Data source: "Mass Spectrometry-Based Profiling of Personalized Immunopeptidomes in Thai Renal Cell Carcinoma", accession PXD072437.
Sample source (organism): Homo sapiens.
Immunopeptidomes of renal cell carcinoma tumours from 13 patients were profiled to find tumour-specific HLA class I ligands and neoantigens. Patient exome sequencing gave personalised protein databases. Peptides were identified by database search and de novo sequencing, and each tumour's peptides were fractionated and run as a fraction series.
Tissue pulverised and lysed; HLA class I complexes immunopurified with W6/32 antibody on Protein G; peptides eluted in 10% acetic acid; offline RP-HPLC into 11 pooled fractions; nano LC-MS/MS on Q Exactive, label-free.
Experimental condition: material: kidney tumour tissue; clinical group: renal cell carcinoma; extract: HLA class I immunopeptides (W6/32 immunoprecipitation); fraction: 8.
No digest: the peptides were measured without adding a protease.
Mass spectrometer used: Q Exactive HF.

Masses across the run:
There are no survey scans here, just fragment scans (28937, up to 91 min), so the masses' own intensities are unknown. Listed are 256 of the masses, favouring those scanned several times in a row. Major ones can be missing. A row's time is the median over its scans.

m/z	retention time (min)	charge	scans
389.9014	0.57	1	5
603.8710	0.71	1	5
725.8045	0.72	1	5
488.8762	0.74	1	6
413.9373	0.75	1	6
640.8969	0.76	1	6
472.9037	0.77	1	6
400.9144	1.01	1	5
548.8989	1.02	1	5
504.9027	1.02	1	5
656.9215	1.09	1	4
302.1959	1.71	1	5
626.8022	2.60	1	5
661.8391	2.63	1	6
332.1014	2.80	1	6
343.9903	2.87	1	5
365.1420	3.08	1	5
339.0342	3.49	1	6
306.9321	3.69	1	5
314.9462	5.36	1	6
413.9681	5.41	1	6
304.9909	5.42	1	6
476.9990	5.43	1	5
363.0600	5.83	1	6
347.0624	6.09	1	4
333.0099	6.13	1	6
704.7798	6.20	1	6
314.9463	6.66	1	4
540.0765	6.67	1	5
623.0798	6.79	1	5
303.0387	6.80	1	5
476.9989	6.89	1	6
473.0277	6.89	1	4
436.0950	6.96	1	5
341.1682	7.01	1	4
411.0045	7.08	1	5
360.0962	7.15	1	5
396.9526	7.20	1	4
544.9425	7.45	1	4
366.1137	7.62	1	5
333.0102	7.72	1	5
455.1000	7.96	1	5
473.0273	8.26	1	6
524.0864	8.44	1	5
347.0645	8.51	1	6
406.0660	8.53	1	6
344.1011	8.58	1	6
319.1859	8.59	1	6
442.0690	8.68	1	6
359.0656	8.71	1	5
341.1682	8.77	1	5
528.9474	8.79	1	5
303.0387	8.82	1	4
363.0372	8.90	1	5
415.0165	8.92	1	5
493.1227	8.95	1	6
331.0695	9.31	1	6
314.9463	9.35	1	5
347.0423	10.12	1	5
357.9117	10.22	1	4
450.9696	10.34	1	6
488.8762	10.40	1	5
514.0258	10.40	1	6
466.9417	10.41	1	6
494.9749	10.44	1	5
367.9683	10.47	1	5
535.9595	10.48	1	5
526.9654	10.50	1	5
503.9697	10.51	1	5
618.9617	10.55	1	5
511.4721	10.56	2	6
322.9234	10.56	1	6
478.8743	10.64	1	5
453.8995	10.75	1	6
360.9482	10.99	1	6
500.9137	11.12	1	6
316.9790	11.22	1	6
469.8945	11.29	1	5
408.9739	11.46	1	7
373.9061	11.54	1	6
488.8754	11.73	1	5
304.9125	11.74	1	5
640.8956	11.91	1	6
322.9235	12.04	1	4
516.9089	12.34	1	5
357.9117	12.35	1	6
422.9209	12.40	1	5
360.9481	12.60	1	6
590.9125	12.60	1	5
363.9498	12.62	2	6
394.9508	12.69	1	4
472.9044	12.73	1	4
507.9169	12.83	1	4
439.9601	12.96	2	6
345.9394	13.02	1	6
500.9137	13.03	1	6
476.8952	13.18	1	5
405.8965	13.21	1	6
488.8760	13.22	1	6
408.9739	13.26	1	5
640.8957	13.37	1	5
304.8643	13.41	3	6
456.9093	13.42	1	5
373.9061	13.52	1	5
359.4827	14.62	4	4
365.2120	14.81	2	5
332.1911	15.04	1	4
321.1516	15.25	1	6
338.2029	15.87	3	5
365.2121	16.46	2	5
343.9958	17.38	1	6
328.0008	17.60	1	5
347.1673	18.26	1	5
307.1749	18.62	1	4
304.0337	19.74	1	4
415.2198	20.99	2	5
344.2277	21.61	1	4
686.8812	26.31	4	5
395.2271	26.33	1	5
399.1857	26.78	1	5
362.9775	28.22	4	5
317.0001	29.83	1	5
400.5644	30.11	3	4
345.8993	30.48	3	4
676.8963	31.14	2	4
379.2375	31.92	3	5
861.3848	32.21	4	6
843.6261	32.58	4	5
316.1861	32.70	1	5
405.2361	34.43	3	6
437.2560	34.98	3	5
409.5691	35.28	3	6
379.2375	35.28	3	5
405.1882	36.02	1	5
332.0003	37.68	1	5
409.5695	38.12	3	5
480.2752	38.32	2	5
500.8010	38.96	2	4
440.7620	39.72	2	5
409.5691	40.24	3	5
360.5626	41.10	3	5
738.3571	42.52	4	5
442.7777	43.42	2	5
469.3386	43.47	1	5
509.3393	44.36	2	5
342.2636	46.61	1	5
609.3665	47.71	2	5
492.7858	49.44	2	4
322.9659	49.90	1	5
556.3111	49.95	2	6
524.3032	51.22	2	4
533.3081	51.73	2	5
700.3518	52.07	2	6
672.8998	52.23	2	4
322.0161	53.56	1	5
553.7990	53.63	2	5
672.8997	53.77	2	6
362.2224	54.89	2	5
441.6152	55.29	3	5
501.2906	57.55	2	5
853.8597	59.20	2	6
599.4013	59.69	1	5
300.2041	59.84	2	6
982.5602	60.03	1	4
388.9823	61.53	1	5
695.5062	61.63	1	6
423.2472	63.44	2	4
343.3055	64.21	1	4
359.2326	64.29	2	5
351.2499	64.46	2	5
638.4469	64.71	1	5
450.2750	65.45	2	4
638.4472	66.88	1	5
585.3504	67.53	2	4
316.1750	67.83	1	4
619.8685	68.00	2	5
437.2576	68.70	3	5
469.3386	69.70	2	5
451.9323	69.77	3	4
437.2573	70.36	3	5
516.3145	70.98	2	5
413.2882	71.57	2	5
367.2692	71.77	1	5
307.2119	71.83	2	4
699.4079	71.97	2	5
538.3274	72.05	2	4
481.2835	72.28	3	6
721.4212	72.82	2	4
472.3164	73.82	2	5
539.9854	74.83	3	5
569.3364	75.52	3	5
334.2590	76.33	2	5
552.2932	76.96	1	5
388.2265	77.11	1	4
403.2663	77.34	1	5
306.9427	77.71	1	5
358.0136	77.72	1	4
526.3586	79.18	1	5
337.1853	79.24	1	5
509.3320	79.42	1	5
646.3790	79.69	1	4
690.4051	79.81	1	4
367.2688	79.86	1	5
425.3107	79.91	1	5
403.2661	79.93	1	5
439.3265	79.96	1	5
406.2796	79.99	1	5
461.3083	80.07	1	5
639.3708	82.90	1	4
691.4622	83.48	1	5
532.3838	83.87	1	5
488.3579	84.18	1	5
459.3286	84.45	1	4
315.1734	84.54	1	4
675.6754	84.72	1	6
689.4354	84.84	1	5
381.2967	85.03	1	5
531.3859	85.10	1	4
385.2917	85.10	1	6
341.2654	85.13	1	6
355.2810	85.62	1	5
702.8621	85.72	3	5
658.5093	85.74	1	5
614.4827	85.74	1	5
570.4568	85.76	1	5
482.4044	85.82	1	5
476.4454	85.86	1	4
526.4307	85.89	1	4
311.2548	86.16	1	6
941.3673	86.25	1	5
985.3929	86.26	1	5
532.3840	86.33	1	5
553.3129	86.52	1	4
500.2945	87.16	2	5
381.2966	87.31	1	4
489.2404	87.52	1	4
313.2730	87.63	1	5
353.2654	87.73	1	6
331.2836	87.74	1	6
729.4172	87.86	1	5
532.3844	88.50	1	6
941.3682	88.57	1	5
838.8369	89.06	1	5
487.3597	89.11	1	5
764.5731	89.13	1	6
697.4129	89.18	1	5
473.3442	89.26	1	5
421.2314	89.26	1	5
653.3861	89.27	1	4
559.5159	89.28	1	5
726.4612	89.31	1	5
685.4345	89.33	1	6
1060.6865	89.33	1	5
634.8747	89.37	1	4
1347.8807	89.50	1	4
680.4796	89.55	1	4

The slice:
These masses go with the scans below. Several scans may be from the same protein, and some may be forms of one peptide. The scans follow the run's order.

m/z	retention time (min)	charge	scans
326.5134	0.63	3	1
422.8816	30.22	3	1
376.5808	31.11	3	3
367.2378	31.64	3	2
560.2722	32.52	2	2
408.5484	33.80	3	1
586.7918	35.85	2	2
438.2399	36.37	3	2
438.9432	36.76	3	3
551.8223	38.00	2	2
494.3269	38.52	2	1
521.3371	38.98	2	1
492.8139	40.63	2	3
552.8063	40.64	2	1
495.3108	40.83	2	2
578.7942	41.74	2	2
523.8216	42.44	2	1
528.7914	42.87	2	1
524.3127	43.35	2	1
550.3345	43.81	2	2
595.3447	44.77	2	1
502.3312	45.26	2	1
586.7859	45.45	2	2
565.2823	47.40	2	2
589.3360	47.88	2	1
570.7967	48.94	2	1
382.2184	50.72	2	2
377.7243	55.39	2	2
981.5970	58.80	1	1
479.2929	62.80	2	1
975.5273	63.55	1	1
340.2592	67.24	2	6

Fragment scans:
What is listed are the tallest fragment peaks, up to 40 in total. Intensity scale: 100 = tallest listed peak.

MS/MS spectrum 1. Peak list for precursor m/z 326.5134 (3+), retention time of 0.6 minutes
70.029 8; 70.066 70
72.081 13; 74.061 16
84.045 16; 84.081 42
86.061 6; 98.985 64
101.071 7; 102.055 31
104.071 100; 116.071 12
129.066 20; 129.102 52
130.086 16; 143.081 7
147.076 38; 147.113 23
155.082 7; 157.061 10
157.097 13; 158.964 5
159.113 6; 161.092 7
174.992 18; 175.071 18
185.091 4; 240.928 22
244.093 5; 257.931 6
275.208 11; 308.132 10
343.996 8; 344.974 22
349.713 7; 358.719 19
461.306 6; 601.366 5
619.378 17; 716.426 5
Sequence: SSSPGTSVKK
Match confidence: confident, 98%
From: Cytoplasmic dynein 1 light intermediate chain 2 (DYNC1LI2, O43237)
Annotation: P immonium = 70.066 | y1-H2O = 129.102 | K-NH3 immonium = 84.081 | a2 = 147.076 | y1 = 147.113 | y7(2+) = 358.719 | b2 = 175.071 | y6 = 619.378 | y1(2+) = 74.061 | y1-NH3 = 130.086 | V immonium = 72.081 | y2 = 275.208 | b2-H2O = 157.061 | y7-H2O(2+) = 349.713 | y4 = 461.306 | y7 = 716.426 | b3-H2O = 244.093 | y6-H2O = 601.366

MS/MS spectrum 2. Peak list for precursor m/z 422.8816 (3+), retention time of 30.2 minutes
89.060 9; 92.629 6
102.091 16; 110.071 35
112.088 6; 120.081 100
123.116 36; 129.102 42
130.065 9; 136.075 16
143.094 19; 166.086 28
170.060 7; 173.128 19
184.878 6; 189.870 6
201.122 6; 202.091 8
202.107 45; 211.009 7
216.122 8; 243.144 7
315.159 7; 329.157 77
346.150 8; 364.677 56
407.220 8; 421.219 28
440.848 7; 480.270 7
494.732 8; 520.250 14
Sequence: RSFEHALM[Oxidation]LF
Match confidence: confident, 99%
From: Mesoderm induction early response protein 3 (MIER3, Q7Z3K6)
Annotation: F immonium = 120.081 | b5(2+) = 329.157 | b6(2+) = 364.677 | H immonium = 110.071 | y1 = 166.086 | b7(2+) = 421.219 | b4 = 520.250 | b8(2+) = 494.732 | R-NH3 immonium = 112.088

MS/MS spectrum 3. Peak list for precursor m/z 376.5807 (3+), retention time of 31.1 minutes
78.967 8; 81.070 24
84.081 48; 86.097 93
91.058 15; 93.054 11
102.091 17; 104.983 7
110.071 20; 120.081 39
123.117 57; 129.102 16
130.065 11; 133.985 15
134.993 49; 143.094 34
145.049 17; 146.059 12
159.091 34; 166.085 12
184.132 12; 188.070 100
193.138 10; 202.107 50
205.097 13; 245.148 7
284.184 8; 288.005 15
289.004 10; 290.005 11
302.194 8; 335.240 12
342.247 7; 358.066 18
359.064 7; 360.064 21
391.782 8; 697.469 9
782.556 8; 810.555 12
Sequence: KVTRIVLLW
Match confidence: fairly confident, 90%
From: Rap guanine nucleotide exchange factor 6 (RAPGEF6, Q8TEU7)
Annotation: L/I immonium = 86.097 | K-NH3 immonium = 84.081 | W immonium = 159.091 | y1 = 205.097 | b7 = 810.555 | b6 = 697.469 | a7 = 782.556

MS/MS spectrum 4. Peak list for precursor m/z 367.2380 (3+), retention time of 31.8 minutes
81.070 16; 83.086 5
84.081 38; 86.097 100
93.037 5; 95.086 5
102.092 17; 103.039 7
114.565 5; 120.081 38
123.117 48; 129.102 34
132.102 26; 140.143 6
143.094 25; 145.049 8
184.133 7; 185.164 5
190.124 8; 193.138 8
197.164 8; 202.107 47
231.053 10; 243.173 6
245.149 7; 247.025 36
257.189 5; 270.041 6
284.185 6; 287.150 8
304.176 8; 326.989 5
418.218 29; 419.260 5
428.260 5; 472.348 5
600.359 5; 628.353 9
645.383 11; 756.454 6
Sequence: FRNPLKVLL
Match confidence: fairly confident, 95%
From: Trafficking protein particle complex subunit 8 (TRAPPC8, Q9Y2L5)
Annotation: L/I immonium = 86.097 | K-NH3 immonium = 84.081 | F immonium = 120.081 | b3 = 418.218 | y1 = 132.102 | b5 = 628.353 | b2 = 304.176 | b2-NH3 = 287.150 | b6 = 756.454 | b7(2+) = 428.260 | y4 = 472.348 | a5 = 600.359 | b7-H2O(2+) = 419.260

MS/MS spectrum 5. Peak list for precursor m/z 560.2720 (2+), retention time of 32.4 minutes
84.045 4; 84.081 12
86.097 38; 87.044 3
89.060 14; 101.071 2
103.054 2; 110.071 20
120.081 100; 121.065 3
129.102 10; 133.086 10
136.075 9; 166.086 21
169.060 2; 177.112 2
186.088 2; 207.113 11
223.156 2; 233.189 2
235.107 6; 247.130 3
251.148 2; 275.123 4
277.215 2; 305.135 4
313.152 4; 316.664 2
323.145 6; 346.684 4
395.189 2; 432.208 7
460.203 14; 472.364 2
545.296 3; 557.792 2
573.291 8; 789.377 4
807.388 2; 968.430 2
Sequence: GQHHIFSFF
Match confidence: confident, 99%
From: Ankyrin-2 (ANK2, Q01484)
Annotation: F immonium = 120.081 | L/I immonium = 86.097 | y1 = 166.086 | H immonium = 110.071 | b4 = 460.203 | internal-FS-CO = 207.113 | b5 = 573.291 | a4 = 432.208 | internal-FS = 235.107 | b3 = 323.145 | internal-HH = 275.123 | y2 = 313.152 | Q-NH3 immonium = 84.045 | b3-H2O = 305.135 | b7-H2O = 789.377 | a5 = 545.296 | internal-HH-CO = 247.130 | internal-HI-CO = 223.156 | b2-NH3 = 169.060 | b7 = 807.388 | b2 = 186.088 | Q immonium = 101.071 | internal-HI = 251.148 | b7-H2O(2+) = 395.189

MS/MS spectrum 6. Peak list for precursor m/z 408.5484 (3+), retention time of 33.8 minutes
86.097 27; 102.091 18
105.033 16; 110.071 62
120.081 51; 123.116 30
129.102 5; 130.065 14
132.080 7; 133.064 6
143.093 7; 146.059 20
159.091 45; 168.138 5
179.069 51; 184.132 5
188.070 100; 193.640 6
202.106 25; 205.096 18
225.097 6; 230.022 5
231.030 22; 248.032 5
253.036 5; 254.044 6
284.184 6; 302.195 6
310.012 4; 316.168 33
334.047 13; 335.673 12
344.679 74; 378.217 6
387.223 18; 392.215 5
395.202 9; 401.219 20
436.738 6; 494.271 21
Sequence: HSGLVHGLAFW
Match confidence: confident, 99%
From: Histone-arginine methyltransferase CARM1 (CARM1, Q86X55)
Annotation: b7(2+) = 344.679 | H immonium = 110.071 | F immonium = 120.081 | W immonium = 159.091 | b6(2+) = 316.168 | L/I immonium = 86.097 | b5 = 494.271 | b8(2+) = 401.219 | y1 = 205.096 | b7-H2O(2+) = 335.673 | b4 = 395.202 | b2 = 225.097 | b9(2+) = 436.738 | b8-H2O(2+) = 392.215

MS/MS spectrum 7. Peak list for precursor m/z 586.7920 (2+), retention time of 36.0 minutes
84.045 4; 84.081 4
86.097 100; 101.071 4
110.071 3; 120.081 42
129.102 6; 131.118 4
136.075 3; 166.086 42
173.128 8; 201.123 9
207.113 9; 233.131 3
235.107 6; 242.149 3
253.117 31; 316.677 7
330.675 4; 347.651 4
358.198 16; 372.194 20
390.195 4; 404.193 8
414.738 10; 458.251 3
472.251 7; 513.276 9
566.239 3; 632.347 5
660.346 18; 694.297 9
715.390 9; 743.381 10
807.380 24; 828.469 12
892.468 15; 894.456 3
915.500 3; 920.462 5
Sequence: IQRDFM[Oxidation]LSF
Match confidence: confident, 99%
From: SWI/SNF-related matrix-associated actin-dependent regulator of chromatin subfamily D member 3 (SMARCD3, Q6STE5)
Annotation: L/I immonium = 86.097 | F immonium = 120.081 | y1 = 166.086 | y2 = 253.117 | b6 = 807.380 | b5 = 660.346 | a7 = 892.468 | b6-CH4SO = 743.381 | internal-LS = 201.123 | b4 = 513.276 | b6(2+) = 404.193 | internal-LS-CO = 173.128 | y2-H2O = 235.107 | a5 = 632.347 | b7 = 920.462 | b5(2+) = 330.675 | Q immonium = 101.071 | Q-NH3 immonium = 84.045 | internal-RDFM[Oxidation] = 566.239 | b2 = 242.149

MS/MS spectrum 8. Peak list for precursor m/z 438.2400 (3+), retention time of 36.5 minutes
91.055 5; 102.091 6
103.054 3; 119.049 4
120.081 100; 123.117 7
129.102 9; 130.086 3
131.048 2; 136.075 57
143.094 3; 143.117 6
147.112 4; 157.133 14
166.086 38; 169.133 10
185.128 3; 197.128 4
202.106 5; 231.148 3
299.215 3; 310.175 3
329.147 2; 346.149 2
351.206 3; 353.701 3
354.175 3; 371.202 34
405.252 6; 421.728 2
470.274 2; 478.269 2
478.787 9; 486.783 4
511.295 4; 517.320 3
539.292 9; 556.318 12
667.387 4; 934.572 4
Sequence: RVDPAKGLFYF
Match confidence: confident, 99%
From: U5 small nuclear ribonucleoprotein 200 kDa helicase (SNRNP200, O75643)
Annotation: b2-NH3(2+) = 120.081 | Y immonium = 136.075 | y1 = 166.086 | b3 = 371.202 | b5 = 539.292 | b6 = 667.387 | a5 = 511.295 | b7-H2O(2+) = 353.701 | b3-NH3 = 354.175 | y2 = 329.147

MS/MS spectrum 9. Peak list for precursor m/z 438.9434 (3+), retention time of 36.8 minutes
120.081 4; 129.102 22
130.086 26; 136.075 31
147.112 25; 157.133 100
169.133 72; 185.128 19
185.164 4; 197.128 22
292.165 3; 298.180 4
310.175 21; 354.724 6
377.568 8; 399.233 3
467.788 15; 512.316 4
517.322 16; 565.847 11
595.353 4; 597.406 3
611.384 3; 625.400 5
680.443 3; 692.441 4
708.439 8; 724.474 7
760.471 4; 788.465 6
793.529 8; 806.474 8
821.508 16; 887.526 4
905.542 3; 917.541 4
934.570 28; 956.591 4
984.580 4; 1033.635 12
Sequence: ALPVLERLIYK
Match confidence: confident, 99%
From: Probable ATP-dependent RNA helicase DDX27 (DDX27, Q96GQ7)
Annotation: a2 = 157.133 | internal-PV-CO = 169.133 | Y immonium = 136.075 | y7 = 934.570 | y1-NH3 = 130.086 | y1 = 147.112 | y1-H2O = 129.102 | internal-PV = 197.128 | y2 = 310.175 | b2 = 185.128 | y8(2+) = 517.322 | y7(2+) = 467.788 | y8 = 1033.635 | y9(2+) = 565.847 | internal-PVLERL = 708.439 | y9(3+) = 377.568 | y7-NH3 = 917.541 | internal-PVLER = 595.353 | y5 = 692.441 | internal-LERL = 512.316 | internal-LER = 399.233 | y2-H2O = 292.165

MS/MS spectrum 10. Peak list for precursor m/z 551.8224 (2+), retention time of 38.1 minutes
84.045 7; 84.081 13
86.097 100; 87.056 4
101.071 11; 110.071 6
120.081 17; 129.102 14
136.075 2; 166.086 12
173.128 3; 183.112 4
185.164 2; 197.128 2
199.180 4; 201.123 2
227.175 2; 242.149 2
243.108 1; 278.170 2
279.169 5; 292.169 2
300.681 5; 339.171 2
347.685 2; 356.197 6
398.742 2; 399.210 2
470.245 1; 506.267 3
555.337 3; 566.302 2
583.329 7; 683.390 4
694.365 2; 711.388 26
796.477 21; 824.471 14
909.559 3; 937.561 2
Sequence: NQRALQLLF
Match confidence: confident, 98%
From: Kinesin-like protein KIFC3 (KIFC3, Q9BVG8)
Annotation: L/I immonium = 86.097 | b6 = 711.388 | a7 = 796.477 | F immonium = 120.081 | b7 = 824.471 | y1 = 166.086 | Q immonium = 101.071 | b5 = 583.329 | Q-NH3 immonium = 84.045 | b6(2+) = 356.197 | y2 = 279.169 | internal-LL-CO = 199.180 | a6 = 683.390 | a1 = 87.056 | a8 = 909.559 | a5 = 555.337 | internal-LQ = 242.149 | b6-NH3 = 694.365 | b6-NH3(2+) = 347.685 | b8 = 937.561 | b5-NH3 = 566.302 | b3 = 399.210 | b5(2+) = 292.169 | internal-LL = 227.175 | b2 = 243.108 | b4 = 470.245

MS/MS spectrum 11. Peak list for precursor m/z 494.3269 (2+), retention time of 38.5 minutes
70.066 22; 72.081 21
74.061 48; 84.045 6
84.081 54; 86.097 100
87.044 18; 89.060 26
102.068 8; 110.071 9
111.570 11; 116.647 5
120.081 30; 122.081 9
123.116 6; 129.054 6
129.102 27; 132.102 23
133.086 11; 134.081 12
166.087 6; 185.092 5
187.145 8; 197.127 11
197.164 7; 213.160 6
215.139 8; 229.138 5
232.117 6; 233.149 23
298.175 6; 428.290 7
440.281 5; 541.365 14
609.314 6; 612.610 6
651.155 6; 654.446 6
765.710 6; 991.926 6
Sequence: KSVLLLTTL
Match confidence: confident, 99%
From: Endothelial cell-specific molecule 1 (ESM1, Q9NQ30)
Annotation: L/I immonium = 86.097 | K-NH3 immonium = 84.081 | T immonium = 74.061 | y2 = 233.149 | y1 = 132.102 | V immonium = 72.081 | b5 = 541.365 | y2-H2O = 215.139 | b4 = 428.290 | b6 = 654.446 | b3-NH3 = 298.175

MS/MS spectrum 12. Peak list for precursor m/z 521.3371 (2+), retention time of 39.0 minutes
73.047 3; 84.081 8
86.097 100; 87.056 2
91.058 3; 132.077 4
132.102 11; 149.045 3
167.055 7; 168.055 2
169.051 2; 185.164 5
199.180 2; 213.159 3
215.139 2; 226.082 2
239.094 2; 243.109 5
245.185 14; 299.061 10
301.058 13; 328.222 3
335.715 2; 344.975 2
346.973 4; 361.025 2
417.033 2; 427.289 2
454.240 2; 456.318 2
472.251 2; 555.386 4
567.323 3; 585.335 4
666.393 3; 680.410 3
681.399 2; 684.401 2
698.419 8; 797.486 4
Sequence: NQKTILVLL
Match confidence: confident, 98%
From: Amine oxidase [copper-containing] 3 (AOC3, Q16853)
Annotation: L/I immonium = 86.097 | y2 = 245.185 | y1 = 132.102 | K-NH3 immonium = 84.081 | b6 = 698.419 | internal-LV-CO = 185.164 | b2 = 243.109 | b7 = 797.486 | b5 = 585.335 | b5-H2O = 567.323 | internal-LV = 213.159 | internal-TIL = 328.222 | b6-H2O = 680.410 | a1 = 87.056 | internal-KTIL = 456.318 | b4 = 472.251 | b2-NH3 = 226.082 | internal-TILV = 427.289 | internal-TI = 215.139 | b6-NH3 = 681.399 | b4-H2O = 454.240

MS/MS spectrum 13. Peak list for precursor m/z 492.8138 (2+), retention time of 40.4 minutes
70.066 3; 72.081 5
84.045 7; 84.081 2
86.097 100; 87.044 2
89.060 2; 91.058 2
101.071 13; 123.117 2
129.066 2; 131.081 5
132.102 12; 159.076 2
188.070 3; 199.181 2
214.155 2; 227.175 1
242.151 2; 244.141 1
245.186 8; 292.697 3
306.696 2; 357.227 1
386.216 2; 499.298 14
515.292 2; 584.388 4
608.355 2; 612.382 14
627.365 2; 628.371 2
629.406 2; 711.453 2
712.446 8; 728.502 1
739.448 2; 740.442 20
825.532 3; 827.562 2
Sequence: SRAALLQLL
Match confidence: fairly confident, 90%
Next best: AASRLLQLL, doubtful, 5%
From: Lysosomal acid phosphatase (ACP2, P11117)
Annotation, taking the likeliest candidate: L/I immonium = 86.097 | b7 = 740.442 | b6 = 612.382 | b5 = 499.298 | Q immonium = 101.071 | y1 = 132.102 | a7 = 712.446 | y2 = 245.186 | Q-NH3 immonium = 84.045 | a6 = 584.388 | b4 = 386.216 | b6(2+) = 306.696 | internal-LQ = 242.151 | internal-LQ-CO = 214.155 | y2-H2O = 227.175 | b2 = 244.141

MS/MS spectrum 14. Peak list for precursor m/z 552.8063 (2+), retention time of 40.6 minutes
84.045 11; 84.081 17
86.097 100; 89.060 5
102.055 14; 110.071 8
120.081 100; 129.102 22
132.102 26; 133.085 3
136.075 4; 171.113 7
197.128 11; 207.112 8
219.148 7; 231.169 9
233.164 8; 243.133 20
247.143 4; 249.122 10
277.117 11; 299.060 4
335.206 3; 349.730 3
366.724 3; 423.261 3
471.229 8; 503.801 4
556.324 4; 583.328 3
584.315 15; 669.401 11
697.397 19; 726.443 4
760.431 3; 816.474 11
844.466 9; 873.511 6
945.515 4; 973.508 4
Sequence: AQRDIIFEL
Match confidence: confident, 99%
From: Engulfment and cell motility protein 2 (ELMO2, Q96JJ3) (or a close relative)
Annotation: L/I immonium = 86.097 | F immonium = 120.081 | y1 = 132.102 | y2-H2O = 243.133 | b6 = 697.397 | b5 = 584.315 | E immonium = 102.055 | a6 = 669.401 | internal-FE = 277.117 | E-H2O immonium = 84.045 | a7 = 816.474 | internal-FE-CO = 249.122 | b7 = 844.466 | b4 = 471.229 | a8 = 945.515 | b8 = 973.508

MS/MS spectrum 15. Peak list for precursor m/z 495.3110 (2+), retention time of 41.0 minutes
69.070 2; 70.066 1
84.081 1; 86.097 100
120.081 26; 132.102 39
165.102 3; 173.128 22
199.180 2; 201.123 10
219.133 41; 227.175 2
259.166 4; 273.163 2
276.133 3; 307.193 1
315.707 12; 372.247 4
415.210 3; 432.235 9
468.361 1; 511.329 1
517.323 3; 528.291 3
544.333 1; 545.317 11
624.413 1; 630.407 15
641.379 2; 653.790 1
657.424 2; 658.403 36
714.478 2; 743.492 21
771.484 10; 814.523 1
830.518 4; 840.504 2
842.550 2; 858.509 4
Sequence: FQRLLISL
Match confidence: confident, 99%
From: Annexin A11 (ANXA11, P50995)
Annotation: L/I immonium = 86.097 | y2 = 219.133 | y1 = 132.102 | b5 = 658.403 | F immonium = 120.081 | a6 = 743.492 | a5 = 630.407 | b4 = 545.317 | b6 = 771.484 | y2-H2O = 201.123 | b3 = 432.235 | b7 = 858.509 | a7 = 830.518 | a4 = 517.323 | b3-NH3 = 415.210 | b4-NH3 = 528.291 | b2 = 276.133 | b7-H2O = 840.504 | y6 = 714.478 | internal-LL-CO = 199.180 | b4(2+) = 273.163 | internal-LL = 227.175 | b5-NH3 = 641.379 | y7 = 842.550

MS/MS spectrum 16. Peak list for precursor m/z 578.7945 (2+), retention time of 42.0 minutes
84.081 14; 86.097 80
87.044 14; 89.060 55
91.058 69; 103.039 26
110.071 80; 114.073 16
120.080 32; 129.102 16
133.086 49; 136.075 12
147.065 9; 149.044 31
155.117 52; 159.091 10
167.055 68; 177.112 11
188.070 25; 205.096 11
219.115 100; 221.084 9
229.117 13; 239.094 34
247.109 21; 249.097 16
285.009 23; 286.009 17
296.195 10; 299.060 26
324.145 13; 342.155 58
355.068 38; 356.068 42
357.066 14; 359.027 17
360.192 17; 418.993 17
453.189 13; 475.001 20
Sequence: M[Oxidation]VLDIVQHW
Match confidence: confident, 98%
From: Solute carrier family 41 member 1 (SLC41A1, Q8IVJ1) (or a close relative)
Annotation: a2 = 219.115 | L/I immonium = 86.097 | H immonium = 110.071 | y2 = 342.155 | b2 = 247.109 | b3 = 360.192 | y2-H2O = 324.145 | y3-NH3 = 453.189 | y1 = 205.096 | b3-CH4SO = 296.195 | W immonium = 159.091

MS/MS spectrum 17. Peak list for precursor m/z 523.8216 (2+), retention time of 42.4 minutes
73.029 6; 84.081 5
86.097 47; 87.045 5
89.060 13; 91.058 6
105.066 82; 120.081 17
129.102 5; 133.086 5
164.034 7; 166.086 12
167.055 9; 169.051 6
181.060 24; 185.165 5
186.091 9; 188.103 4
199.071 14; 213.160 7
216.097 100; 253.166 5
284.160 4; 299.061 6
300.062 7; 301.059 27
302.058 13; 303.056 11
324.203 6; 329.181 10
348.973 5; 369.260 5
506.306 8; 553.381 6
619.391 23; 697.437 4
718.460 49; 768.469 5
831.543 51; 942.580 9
Sequence: SQIVLRALF
Match confidence: confident, 99%
From: Sodium/nucleoside cotransporter 1 (SLC28A1, O00337)
Annotation: b2 = 216.097 | y7 = 831.543 | y6 = 718.460 | L/I immonium = 86.097 | y5 = 619.391 | F immonium = 120.081 | b2-NH3 = 199.071 | y1 = 166.086 | b3 = 329.181 | y8-NH3 = 942.580 | y4 = 506.306 | internal-IV = 213.160 | internal-IV-CO = 185.165 | internal-VLR = 369.260 | b7 = 768.469 | a2 = 188.103 | b6 = 697.437

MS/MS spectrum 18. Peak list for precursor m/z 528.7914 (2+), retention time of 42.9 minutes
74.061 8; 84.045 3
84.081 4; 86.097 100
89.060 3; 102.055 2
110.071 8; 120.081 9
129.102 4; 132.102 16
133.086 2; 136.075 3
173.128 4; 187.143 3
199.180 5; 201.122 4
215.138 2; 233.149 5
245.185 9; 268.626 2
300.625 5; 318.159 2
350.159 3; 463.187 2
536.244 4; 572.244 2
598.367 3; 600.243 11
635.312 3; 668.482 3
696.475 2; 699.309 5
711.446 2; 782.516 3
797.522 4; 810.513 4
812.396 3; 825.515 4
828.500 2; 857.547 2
Sequence: M[Oxidation]SDLHVLLL
Match confidence: leaning, 80%
Next best: other, doubtful, 20%
From: Factor VII-activating protease (HABP2, Q14520), if the peptide is right
Annotation: L/I immonium = 86.097 | y1 = 132.102 | b5 = 600.243 | y2 = 245.185 | H immonium = 110.071 | b5(2+) = 300.625 | b6 = 699.309 | b5-CH4SO = 536.244 | b6(2+) = 350.159 | b7 = 812.396 | b6-CH4SO = 635.312 | b4 = 463.187 | a5 = 572.244

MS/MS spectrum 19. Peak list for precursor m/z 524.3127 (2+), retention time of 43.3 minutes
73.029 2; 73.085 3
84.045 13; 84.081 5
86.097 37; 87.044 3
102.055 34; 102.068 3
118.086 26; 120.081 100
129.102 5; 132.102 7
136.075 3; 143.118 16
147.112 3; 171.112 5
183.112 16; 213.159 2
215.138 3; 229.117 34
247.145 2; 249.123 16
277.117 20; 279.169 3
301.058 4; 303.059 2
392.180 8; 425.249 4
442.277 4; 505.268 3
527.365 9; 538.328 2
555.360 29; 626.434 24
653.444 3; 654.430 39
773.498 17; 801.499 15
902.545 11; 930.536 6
Sequence: ARTLLVFEV
Match confidence: confident, 99%
From: Plasma protease C1 inhibitor (SERPING1, P05155)
Annotation: F immonium = 120.081 | b6 = 654.430 | L/I immonium = 86.097 | E immonium = 102.055 | y2-H2O = 229.117 | b5 = 555.360 | y1 = 118.086 | a6 = 626.434 | internal-FE = 277.117 | a7 = 773.498 | internal-FE-CO = 249.123 | b7 = 801.499 | E-H2O immonium = 84.045 | a8 = 902.545 | a5 = 527.365 | b8 = 930.536 | b4-NH3 = 425.249 | b4 = 442.277 | internal-TL = 215.138 | internal-LV = 213.159 | internal-VF = 247.145

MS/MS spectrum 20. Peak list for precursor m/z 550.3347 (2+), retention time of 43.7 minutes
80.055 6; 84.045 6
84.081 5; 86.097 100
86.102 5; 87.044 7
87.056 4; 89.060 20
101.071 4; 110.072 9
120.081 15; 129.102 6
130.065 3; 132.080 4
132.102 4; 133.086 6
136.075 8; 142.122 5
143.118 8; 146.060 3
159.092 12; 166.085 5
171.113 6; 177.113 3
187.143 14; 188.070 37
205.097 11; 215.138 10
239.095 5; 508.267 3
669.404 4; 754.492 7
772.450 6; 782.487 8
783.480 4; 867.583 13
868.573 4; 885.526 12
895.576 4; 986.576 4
Sequence: LTILRNALW
Match confidence: confident, 99%
From: Proline-serine-threonine phosphatase-interacting protein 1 (PSTPIP1, O43586)
Annotation: L/I immonium = 86.097 | a2 = 187.143 | W immonium = 159.092 | y7 = 885.526 | y1 = 205.097 | b2 = 215.138 | b7 = 782.487 | a7 = 754.492 | y6 = 772.450 | y8 = 986.576 | b8 = 895.576 | N immonium = 87.056

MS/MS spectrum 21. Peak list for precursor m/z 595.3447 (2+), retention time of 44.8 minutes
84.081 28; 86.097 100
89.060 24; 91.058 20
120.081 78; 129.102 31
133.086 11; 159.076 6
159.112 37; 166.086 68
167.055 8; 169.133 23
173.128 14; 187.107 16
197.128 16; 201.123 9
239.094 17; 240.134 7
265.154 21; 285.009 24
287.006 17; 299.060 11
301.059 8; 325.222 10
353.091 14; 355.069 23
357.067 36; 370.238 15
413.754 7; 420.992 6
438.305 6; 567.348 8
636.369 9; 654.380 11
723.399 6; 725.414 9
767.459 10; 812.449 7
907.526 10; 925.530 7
Sequence: PVKLESIASVF
Match confidence: confident, 99%
From: G patch domain-containing protein 8 (GPATCH8, Q9UKJ3)
Annotation: L/I immonium = 86.097 | F immonium = 120.081 | y1 = 166.086 | internal-SV-CO = 159.112 | K-NH3 immonium = 84.081 | a2 = 169.133 | y2 = 265.154 | b2 = 197.128 | internal-SV = 187.107 | internal-SI-CO = 173.128 | b6 = 654.380 | b3 = 325.222 | b9-H2O = 907.526 | b7 = 767.459 | internal-SI = 201.123 | b6-H2O = 636.369 | b5 = 567.348 | b9 = 925.530 | internal-AS = 159.076 | b4 = 438.305

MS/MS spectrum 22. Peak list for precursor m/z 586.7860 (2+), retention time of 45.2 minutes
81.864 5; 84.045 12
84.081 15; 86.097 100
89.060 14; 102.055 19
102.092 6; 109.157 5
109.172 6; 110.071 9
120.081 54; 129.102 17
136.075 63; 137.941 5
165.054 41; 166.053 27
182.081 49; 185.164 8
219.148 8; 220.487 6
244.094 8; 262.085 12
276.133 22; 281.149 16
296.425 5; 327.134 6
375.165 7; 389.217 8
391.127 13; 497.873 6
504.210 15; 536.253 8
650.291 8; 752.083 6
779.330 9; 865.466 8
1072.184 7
Sequence: FQIM[Oxidation]NEIVY
Match confidence: confident, 99%
From: U5 small nuclear ribonucleoprotein 200 kDa helicase (SNRNP200, O75643)
Annotation: L/I immonium = 86.097 | Y immonium = 136.075 | F immonium = 120.081 | y1 = 182.081 | b2 = 276.133 | E immonium = 102.055 | y2 = 281.149 | internal-IM[Oxidation]NE = 504.210 | internal-M[Oxidation]NE = 391.127 | internal-M[Oxidation]N = 262.085 | E-H2O immonium = 84.045 | b6 = 779.330 | b5 = 650.291 | b4 = 536.253 | internal-NE = 244.094 | b3 = 389.217 | internal-IM[Oxidation]N = 375.165

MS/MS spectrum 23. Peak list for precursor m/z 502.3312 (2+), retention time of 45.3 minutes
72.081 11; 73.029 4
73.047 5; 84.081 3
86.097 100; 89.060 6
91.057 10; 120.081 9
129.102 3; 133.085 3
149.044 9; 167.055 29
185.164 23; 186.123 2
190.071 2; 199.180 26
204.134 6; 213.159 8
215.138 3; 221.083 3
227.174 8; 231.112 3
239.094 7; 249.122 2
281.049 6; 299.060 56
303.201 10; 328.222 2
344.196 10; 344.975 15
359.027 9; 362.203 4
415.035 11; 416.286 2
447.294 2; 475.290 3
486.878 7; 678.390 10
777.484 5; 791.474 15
Sequence: IIFTLIVGK
Match confidence: confident, 99%
From: Transmembrane protein 234 (TMEM234, Q8WY98)
Annotation: L/I immonium = 86.097 | a2 = 199.180 | V immonium = 72.081 | internal-IFT-H2O = 344.196 | y3 = 303.201 | F immonium = 120.081 | b2 = 227.174 | y2 = 204.134 | y7 = 777.484 | internal-IFT = 362.203 | y1-H2O = 129.102 | b4 = 475.290 | K-NH3 immonium = 84.081 | internal-TLI = 328.222 | y4 = 416.286 | a4 = 447.294 | y2-H2O = 186.123

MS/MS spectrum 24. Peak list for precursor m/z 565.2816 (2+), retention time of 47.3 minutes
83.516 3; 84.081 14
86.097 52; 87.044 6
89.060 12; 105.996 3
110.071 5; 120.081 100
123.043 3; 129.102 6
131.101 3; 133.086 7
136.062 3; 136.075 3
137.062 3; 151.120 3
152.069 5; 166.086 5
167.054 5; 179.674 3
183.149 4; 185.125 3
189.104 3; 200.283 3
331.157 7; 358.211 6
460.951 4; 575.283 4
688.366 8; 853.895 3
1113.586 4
Sequence: KSDPFLEFF
Match confidence: leaning, 70%
Next best: other, doubtful, 30%
From: Copine-1 (CPNE1, Q99829), if the peptide is right
Annotation: F immonium = 120.081 | L/I immonium = 86.097 | K-NH3 immonium = 84.081 | b6 = 688.366 | b3 = 331.157 | internal-PFL = 358.211 | y1 = 166.086 | b5 = 575.283

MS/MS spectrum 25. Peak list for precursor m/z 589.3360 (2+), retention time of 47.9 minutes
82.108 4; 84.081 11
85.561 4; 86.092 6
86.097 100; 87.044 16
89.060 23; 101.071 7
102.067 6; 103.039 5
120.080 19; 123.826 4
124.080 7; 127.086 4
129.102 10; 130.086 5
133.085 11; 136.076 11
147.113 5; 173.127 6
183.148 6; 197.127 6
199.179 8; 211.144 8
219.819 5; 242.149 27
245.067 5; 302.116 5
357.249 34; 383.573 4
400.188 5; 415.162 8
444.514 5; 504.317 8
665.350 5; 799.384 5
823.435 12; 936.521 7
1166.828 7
Sequence: LQLMATYLPK
Match confidence: leaning, 80%
Next best: other, doubtful, 20%
From: 26S proteasome non-ATPase regulatory subunit 1 (PSMD1, Q99460), if the peptide is right
Annotation: L/I immonium = 86.097 | y3 = 357.249 | b2 = 242.149 | y7 = 823.435 | Y immonium = 136.076 | K-NH3 immonium = 84.081 | y1-H2O = 129.102 | internal-LP = 211.144 | y8 = 936.521 | Q immonium = 101.071 | internal-LP-CO = 183.148 | y1-NH3 = 130.086 | y1 = 147.113

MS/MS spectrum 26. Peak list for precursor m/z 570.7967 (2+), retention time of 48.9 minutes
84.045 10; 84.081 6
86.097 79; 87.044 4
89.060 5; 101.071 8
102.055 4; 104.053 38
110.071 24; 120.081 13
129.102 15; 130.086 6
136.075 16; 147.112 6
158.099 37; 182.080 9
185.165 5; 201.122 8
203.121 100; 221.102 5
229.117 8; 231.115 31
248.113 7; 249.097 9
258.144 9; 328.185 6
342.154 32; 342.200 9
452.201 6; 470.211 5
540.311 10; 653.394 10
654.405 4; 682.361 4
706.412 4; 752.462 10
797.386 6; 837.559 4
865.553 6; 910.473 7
Sequence: MVLDIVQHW
Match confidence: confident, 99%
From: Solute carrier family 41 member 1 (SLC41A1, Q8IVJ1) (or a close relative)
Annotation: a2 = 203.121 | L/I immonium = 86.097 | M immonium = 104.053 | y2 = 342.154 | b2 = 231.115 | H immonium = 110.071 | Q-NH3 immonium = 84.045 | internal-LDI = 342.200 | internal-LD = 229.117 | internal-LD-CO = 201.122 | Q immonium = 101.071 | y7 = 910.473 | internal-VLD = 328.185 | y6 = 797.386 | y3-H2O = 452.201 | y3 = 470.211 | y5 = 682.361

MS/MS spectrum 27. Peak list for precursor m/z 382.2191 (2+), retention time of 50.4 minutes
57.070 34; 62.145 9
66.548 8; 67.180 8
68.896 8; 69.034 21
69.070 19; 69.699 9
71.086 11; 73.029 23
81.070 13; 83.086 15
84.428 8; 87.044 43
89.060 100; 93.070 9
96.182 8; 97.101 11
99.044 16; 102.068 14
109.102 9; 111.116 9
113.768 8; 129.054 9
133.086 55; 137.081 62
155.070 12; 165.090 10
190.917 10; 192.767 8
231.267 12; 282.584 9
Sequence: not identified

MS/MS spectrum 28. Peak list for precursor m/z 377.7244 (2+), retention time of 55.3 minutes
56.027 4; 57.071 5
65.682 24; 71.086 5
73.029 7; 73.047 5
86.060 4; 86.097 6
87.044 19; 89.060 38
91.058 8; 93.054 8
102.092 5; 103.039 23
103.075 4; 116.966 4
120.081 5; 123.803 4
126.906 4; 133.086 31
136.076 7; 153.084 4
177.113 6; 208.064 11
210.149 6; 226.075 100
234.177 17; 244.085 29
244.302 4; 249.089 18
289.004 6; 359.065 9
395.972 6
Sequence: unknown

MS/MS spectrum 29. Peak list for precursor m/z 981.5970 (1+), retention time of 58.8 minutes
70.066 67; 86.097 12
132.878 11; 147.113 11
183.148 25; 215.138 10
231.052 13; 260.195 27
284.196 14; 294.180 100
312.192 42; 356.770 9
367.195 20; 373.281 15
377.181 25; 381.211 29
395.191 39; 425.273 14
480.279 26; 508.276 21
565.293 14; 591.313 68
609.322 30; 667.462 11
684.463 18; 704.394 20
Sequence: [Gln->pyro-Glu]-QVSPLTLLK
Match confidence: confident, 99%
From: Alpha-2-antiplasmin (SERPINF2, P08697)
Annotation: internal-PLT-H2O = 294.180 | b6-H2O = 591.313 | P immonium = 70.066 | internal-PLT = 312.192 | b4 = 395.191 | b6 = 609.322 | y2 = 260.195 | a5 = 480.279 | b4-H2O = 377.181 | b5 = 508.276 | b7-H2O = 704.394 | a4 = 367.195 | y6 = 684.463 | y3 = 373.281 | internal-PLTL = 425.273 | L/I immonium = 86.097 | y1 = 147.113 | internal-LT = 215.138

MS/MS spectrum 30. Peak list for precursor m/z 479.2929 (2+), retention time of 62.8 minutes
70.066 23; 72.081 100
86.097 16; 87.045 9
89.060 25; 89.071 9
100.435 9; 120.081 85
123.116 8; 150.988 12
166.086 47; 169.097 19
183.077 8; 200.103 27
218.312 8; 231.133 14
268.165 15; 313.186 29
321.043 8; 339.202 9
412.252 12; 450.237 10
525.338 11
Sequence: AQIVLPAVF
Match confidence: confident, 99%
From: Phospholipid-transporting ATPase ABCA1 (ABCA1, O95477)
Annotation: V immonium = 72.081 | F immonium = 120.081 | y1 = 166.086 | b3 = 313.186 | b2 = 200.103 | P immonium = 70.066 | internal-PA = 169.097 | L/I immonium = 86.097 | internal-PAV = 268.165 | b4 = 412.252 | b5 = 525.338 | b2-NH3 = 183.077

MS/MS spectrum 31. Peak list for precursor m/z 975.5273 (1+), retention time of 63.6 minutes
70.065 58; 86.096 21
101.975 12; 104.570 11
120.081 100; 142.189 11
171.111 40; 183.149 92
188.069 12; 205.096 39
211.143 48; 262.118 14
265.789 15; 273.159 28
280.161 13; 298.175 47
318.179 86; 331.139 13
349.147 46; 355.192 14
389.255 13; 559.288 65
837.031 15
Sequence: VAFVPISGW
Match confidence: confident, 99%
From: Elongation factor 1-alpha 1 (EEF1A1, P68104) (or a close relative)
Annotation: F immonium = 120.081 | internal-PI-CO = 183.149 | b3 = 318.179 | y5 = 559.288 | P immonium = 70.065 | internal-PI = 211.143 | internal-PIS = 298.175 | y3 = 349.147 | b2 = 171.111 | y1 = 205.096 | L/I immonium = 86.096 | y2 = 262.118 | y3-H2O = 331.139

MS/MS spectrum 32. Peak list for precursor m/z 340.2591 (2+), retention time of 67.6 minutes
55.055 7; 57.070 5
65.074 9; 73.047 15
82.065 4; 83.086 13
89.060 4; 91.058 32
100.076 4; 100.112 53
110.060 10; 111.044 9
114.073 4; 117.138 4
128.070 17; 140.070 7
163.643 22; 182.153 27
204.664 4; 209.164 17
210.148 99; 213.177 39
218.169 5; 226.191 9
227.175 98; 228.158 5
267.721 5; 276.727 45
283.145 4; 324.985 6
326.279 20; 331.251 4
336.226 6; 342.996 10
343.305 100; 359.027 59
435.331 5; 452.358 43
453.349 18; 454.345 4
Sequence: no confident match

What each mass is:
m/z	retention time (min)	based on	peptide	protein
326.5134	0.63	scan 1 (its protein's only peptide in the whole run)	SSSPGTSVKK	DYNC1LI2 (rests on one peptide)
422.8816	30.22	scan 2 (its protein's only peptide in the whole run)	RSFEHALM[Oxidation]LF	MIER3 (rests on one peptide)
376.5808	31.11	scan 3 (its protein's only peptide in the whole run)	KVTRIVLLW	RAPGEF6 (rests on one peptide)
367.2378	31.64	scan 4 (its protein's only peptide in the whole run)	FRNPLKVLL	TRAPPC8 (rests on one peptide)
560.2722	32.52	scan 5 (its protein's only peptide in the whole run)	GQHHIFSFF	ANK2 (rests on one peptide)
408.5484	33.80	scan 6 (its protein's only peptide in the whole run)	HSGLVHGLAFW	CARM1 (rests on one peptide)
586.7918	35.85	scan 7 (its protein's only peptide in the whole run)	IQRDFM[Oxidation]LSF	SMARCD3 (rests on one peptide)
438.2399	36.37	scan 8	RVDPAKGLFYF	SNRNP200
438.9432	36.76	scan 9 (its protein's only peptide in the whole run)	ALPVLERLIYK	DDX27 (rests on one peptide)
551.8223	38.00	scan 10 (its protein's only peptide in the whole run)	NQRALQLLF	KIFC3 (rests on one peptide)
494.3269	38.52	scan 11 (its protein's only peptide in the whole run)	KSVLLLTTL	ESM1 (rests on one peptide)
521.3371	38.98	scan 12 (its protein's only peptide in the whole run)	NQKTILVLL	AOC3 (rests on one peptide)
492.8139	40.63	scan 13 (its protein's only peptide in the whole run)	SRAALLQLL	ACP2 (rests on one peptide)
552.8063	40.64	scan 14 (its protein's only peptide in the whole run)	AQRDIIFEL	ELMO2 (or a close relative) (rests on one peptide)
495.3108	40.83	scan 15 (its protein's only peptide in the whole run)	FQRLLISL	ANXA11 (rests on one peptide)
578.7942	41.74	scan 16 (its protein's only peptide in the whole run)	M[Oxidation]VLDIVQHW	SLC41A1 (or a close relative) (rests on one peptide)
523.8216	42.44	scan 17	SQIVLRALF	SLC28A1
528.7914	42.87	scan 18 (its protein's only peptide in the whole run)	M[Oxidation]SDLHVLLL (uncertain)	HABP2, if the peptide is right (rests on one peptide)
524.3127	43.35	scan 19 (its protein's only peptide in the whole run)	ARTLLVFEV	SERPING1 (rests on one peptide)
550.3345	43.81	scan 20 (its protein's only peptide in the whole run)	LTILRNALW	PSTPIP1 (rests on one peptide)
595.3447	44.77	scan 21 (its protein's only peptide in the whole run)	PVKLESIASVF	GPATCH8 (rests on one peptide)
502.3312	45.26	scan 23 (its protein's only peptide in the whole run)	IIFTLIVGK	TMEM234 (rests on one peptide)
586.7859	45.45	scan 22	FQIM[Oxidation]NEIVY	SNRNP200
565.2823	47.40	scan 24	KSDPFLEFF (uncertain)	CPNE1, if the peptide is right
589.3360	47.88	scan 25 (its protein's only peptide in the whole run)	LQLMATYLPK (uncertain)	PSMD1, if the peptide is right (rests on one peptide)
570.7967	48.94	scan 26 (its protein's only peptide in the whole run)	MVLDIVQHW	SLC41A1 (or a close relative) (rests on one peptide)
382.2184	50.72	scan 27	unlabelled	-
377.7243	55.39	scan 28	unlabelled	-
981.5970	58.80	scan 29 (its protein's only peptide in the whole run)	[Gln->pyro-Glu]-QVSPLTLLK	SERPINF2 (rests on one peptide)
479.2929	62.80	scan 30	AQIVLPAVF	ABCA1
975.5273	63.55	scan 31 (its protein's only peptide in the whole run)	VAFVPISGW	EEF1A1 (or a close relative) (rests on one peptide)
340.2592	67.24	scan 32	unlabelled	-

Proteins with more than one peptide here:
- Scans 8 and 22: 2 peptides of U5 small nuclear ribonucleoprotein 200 kDa helicase (SNRNP200, O75643). These scans cover residues 666-676 and 701-709 of its 2136 residues.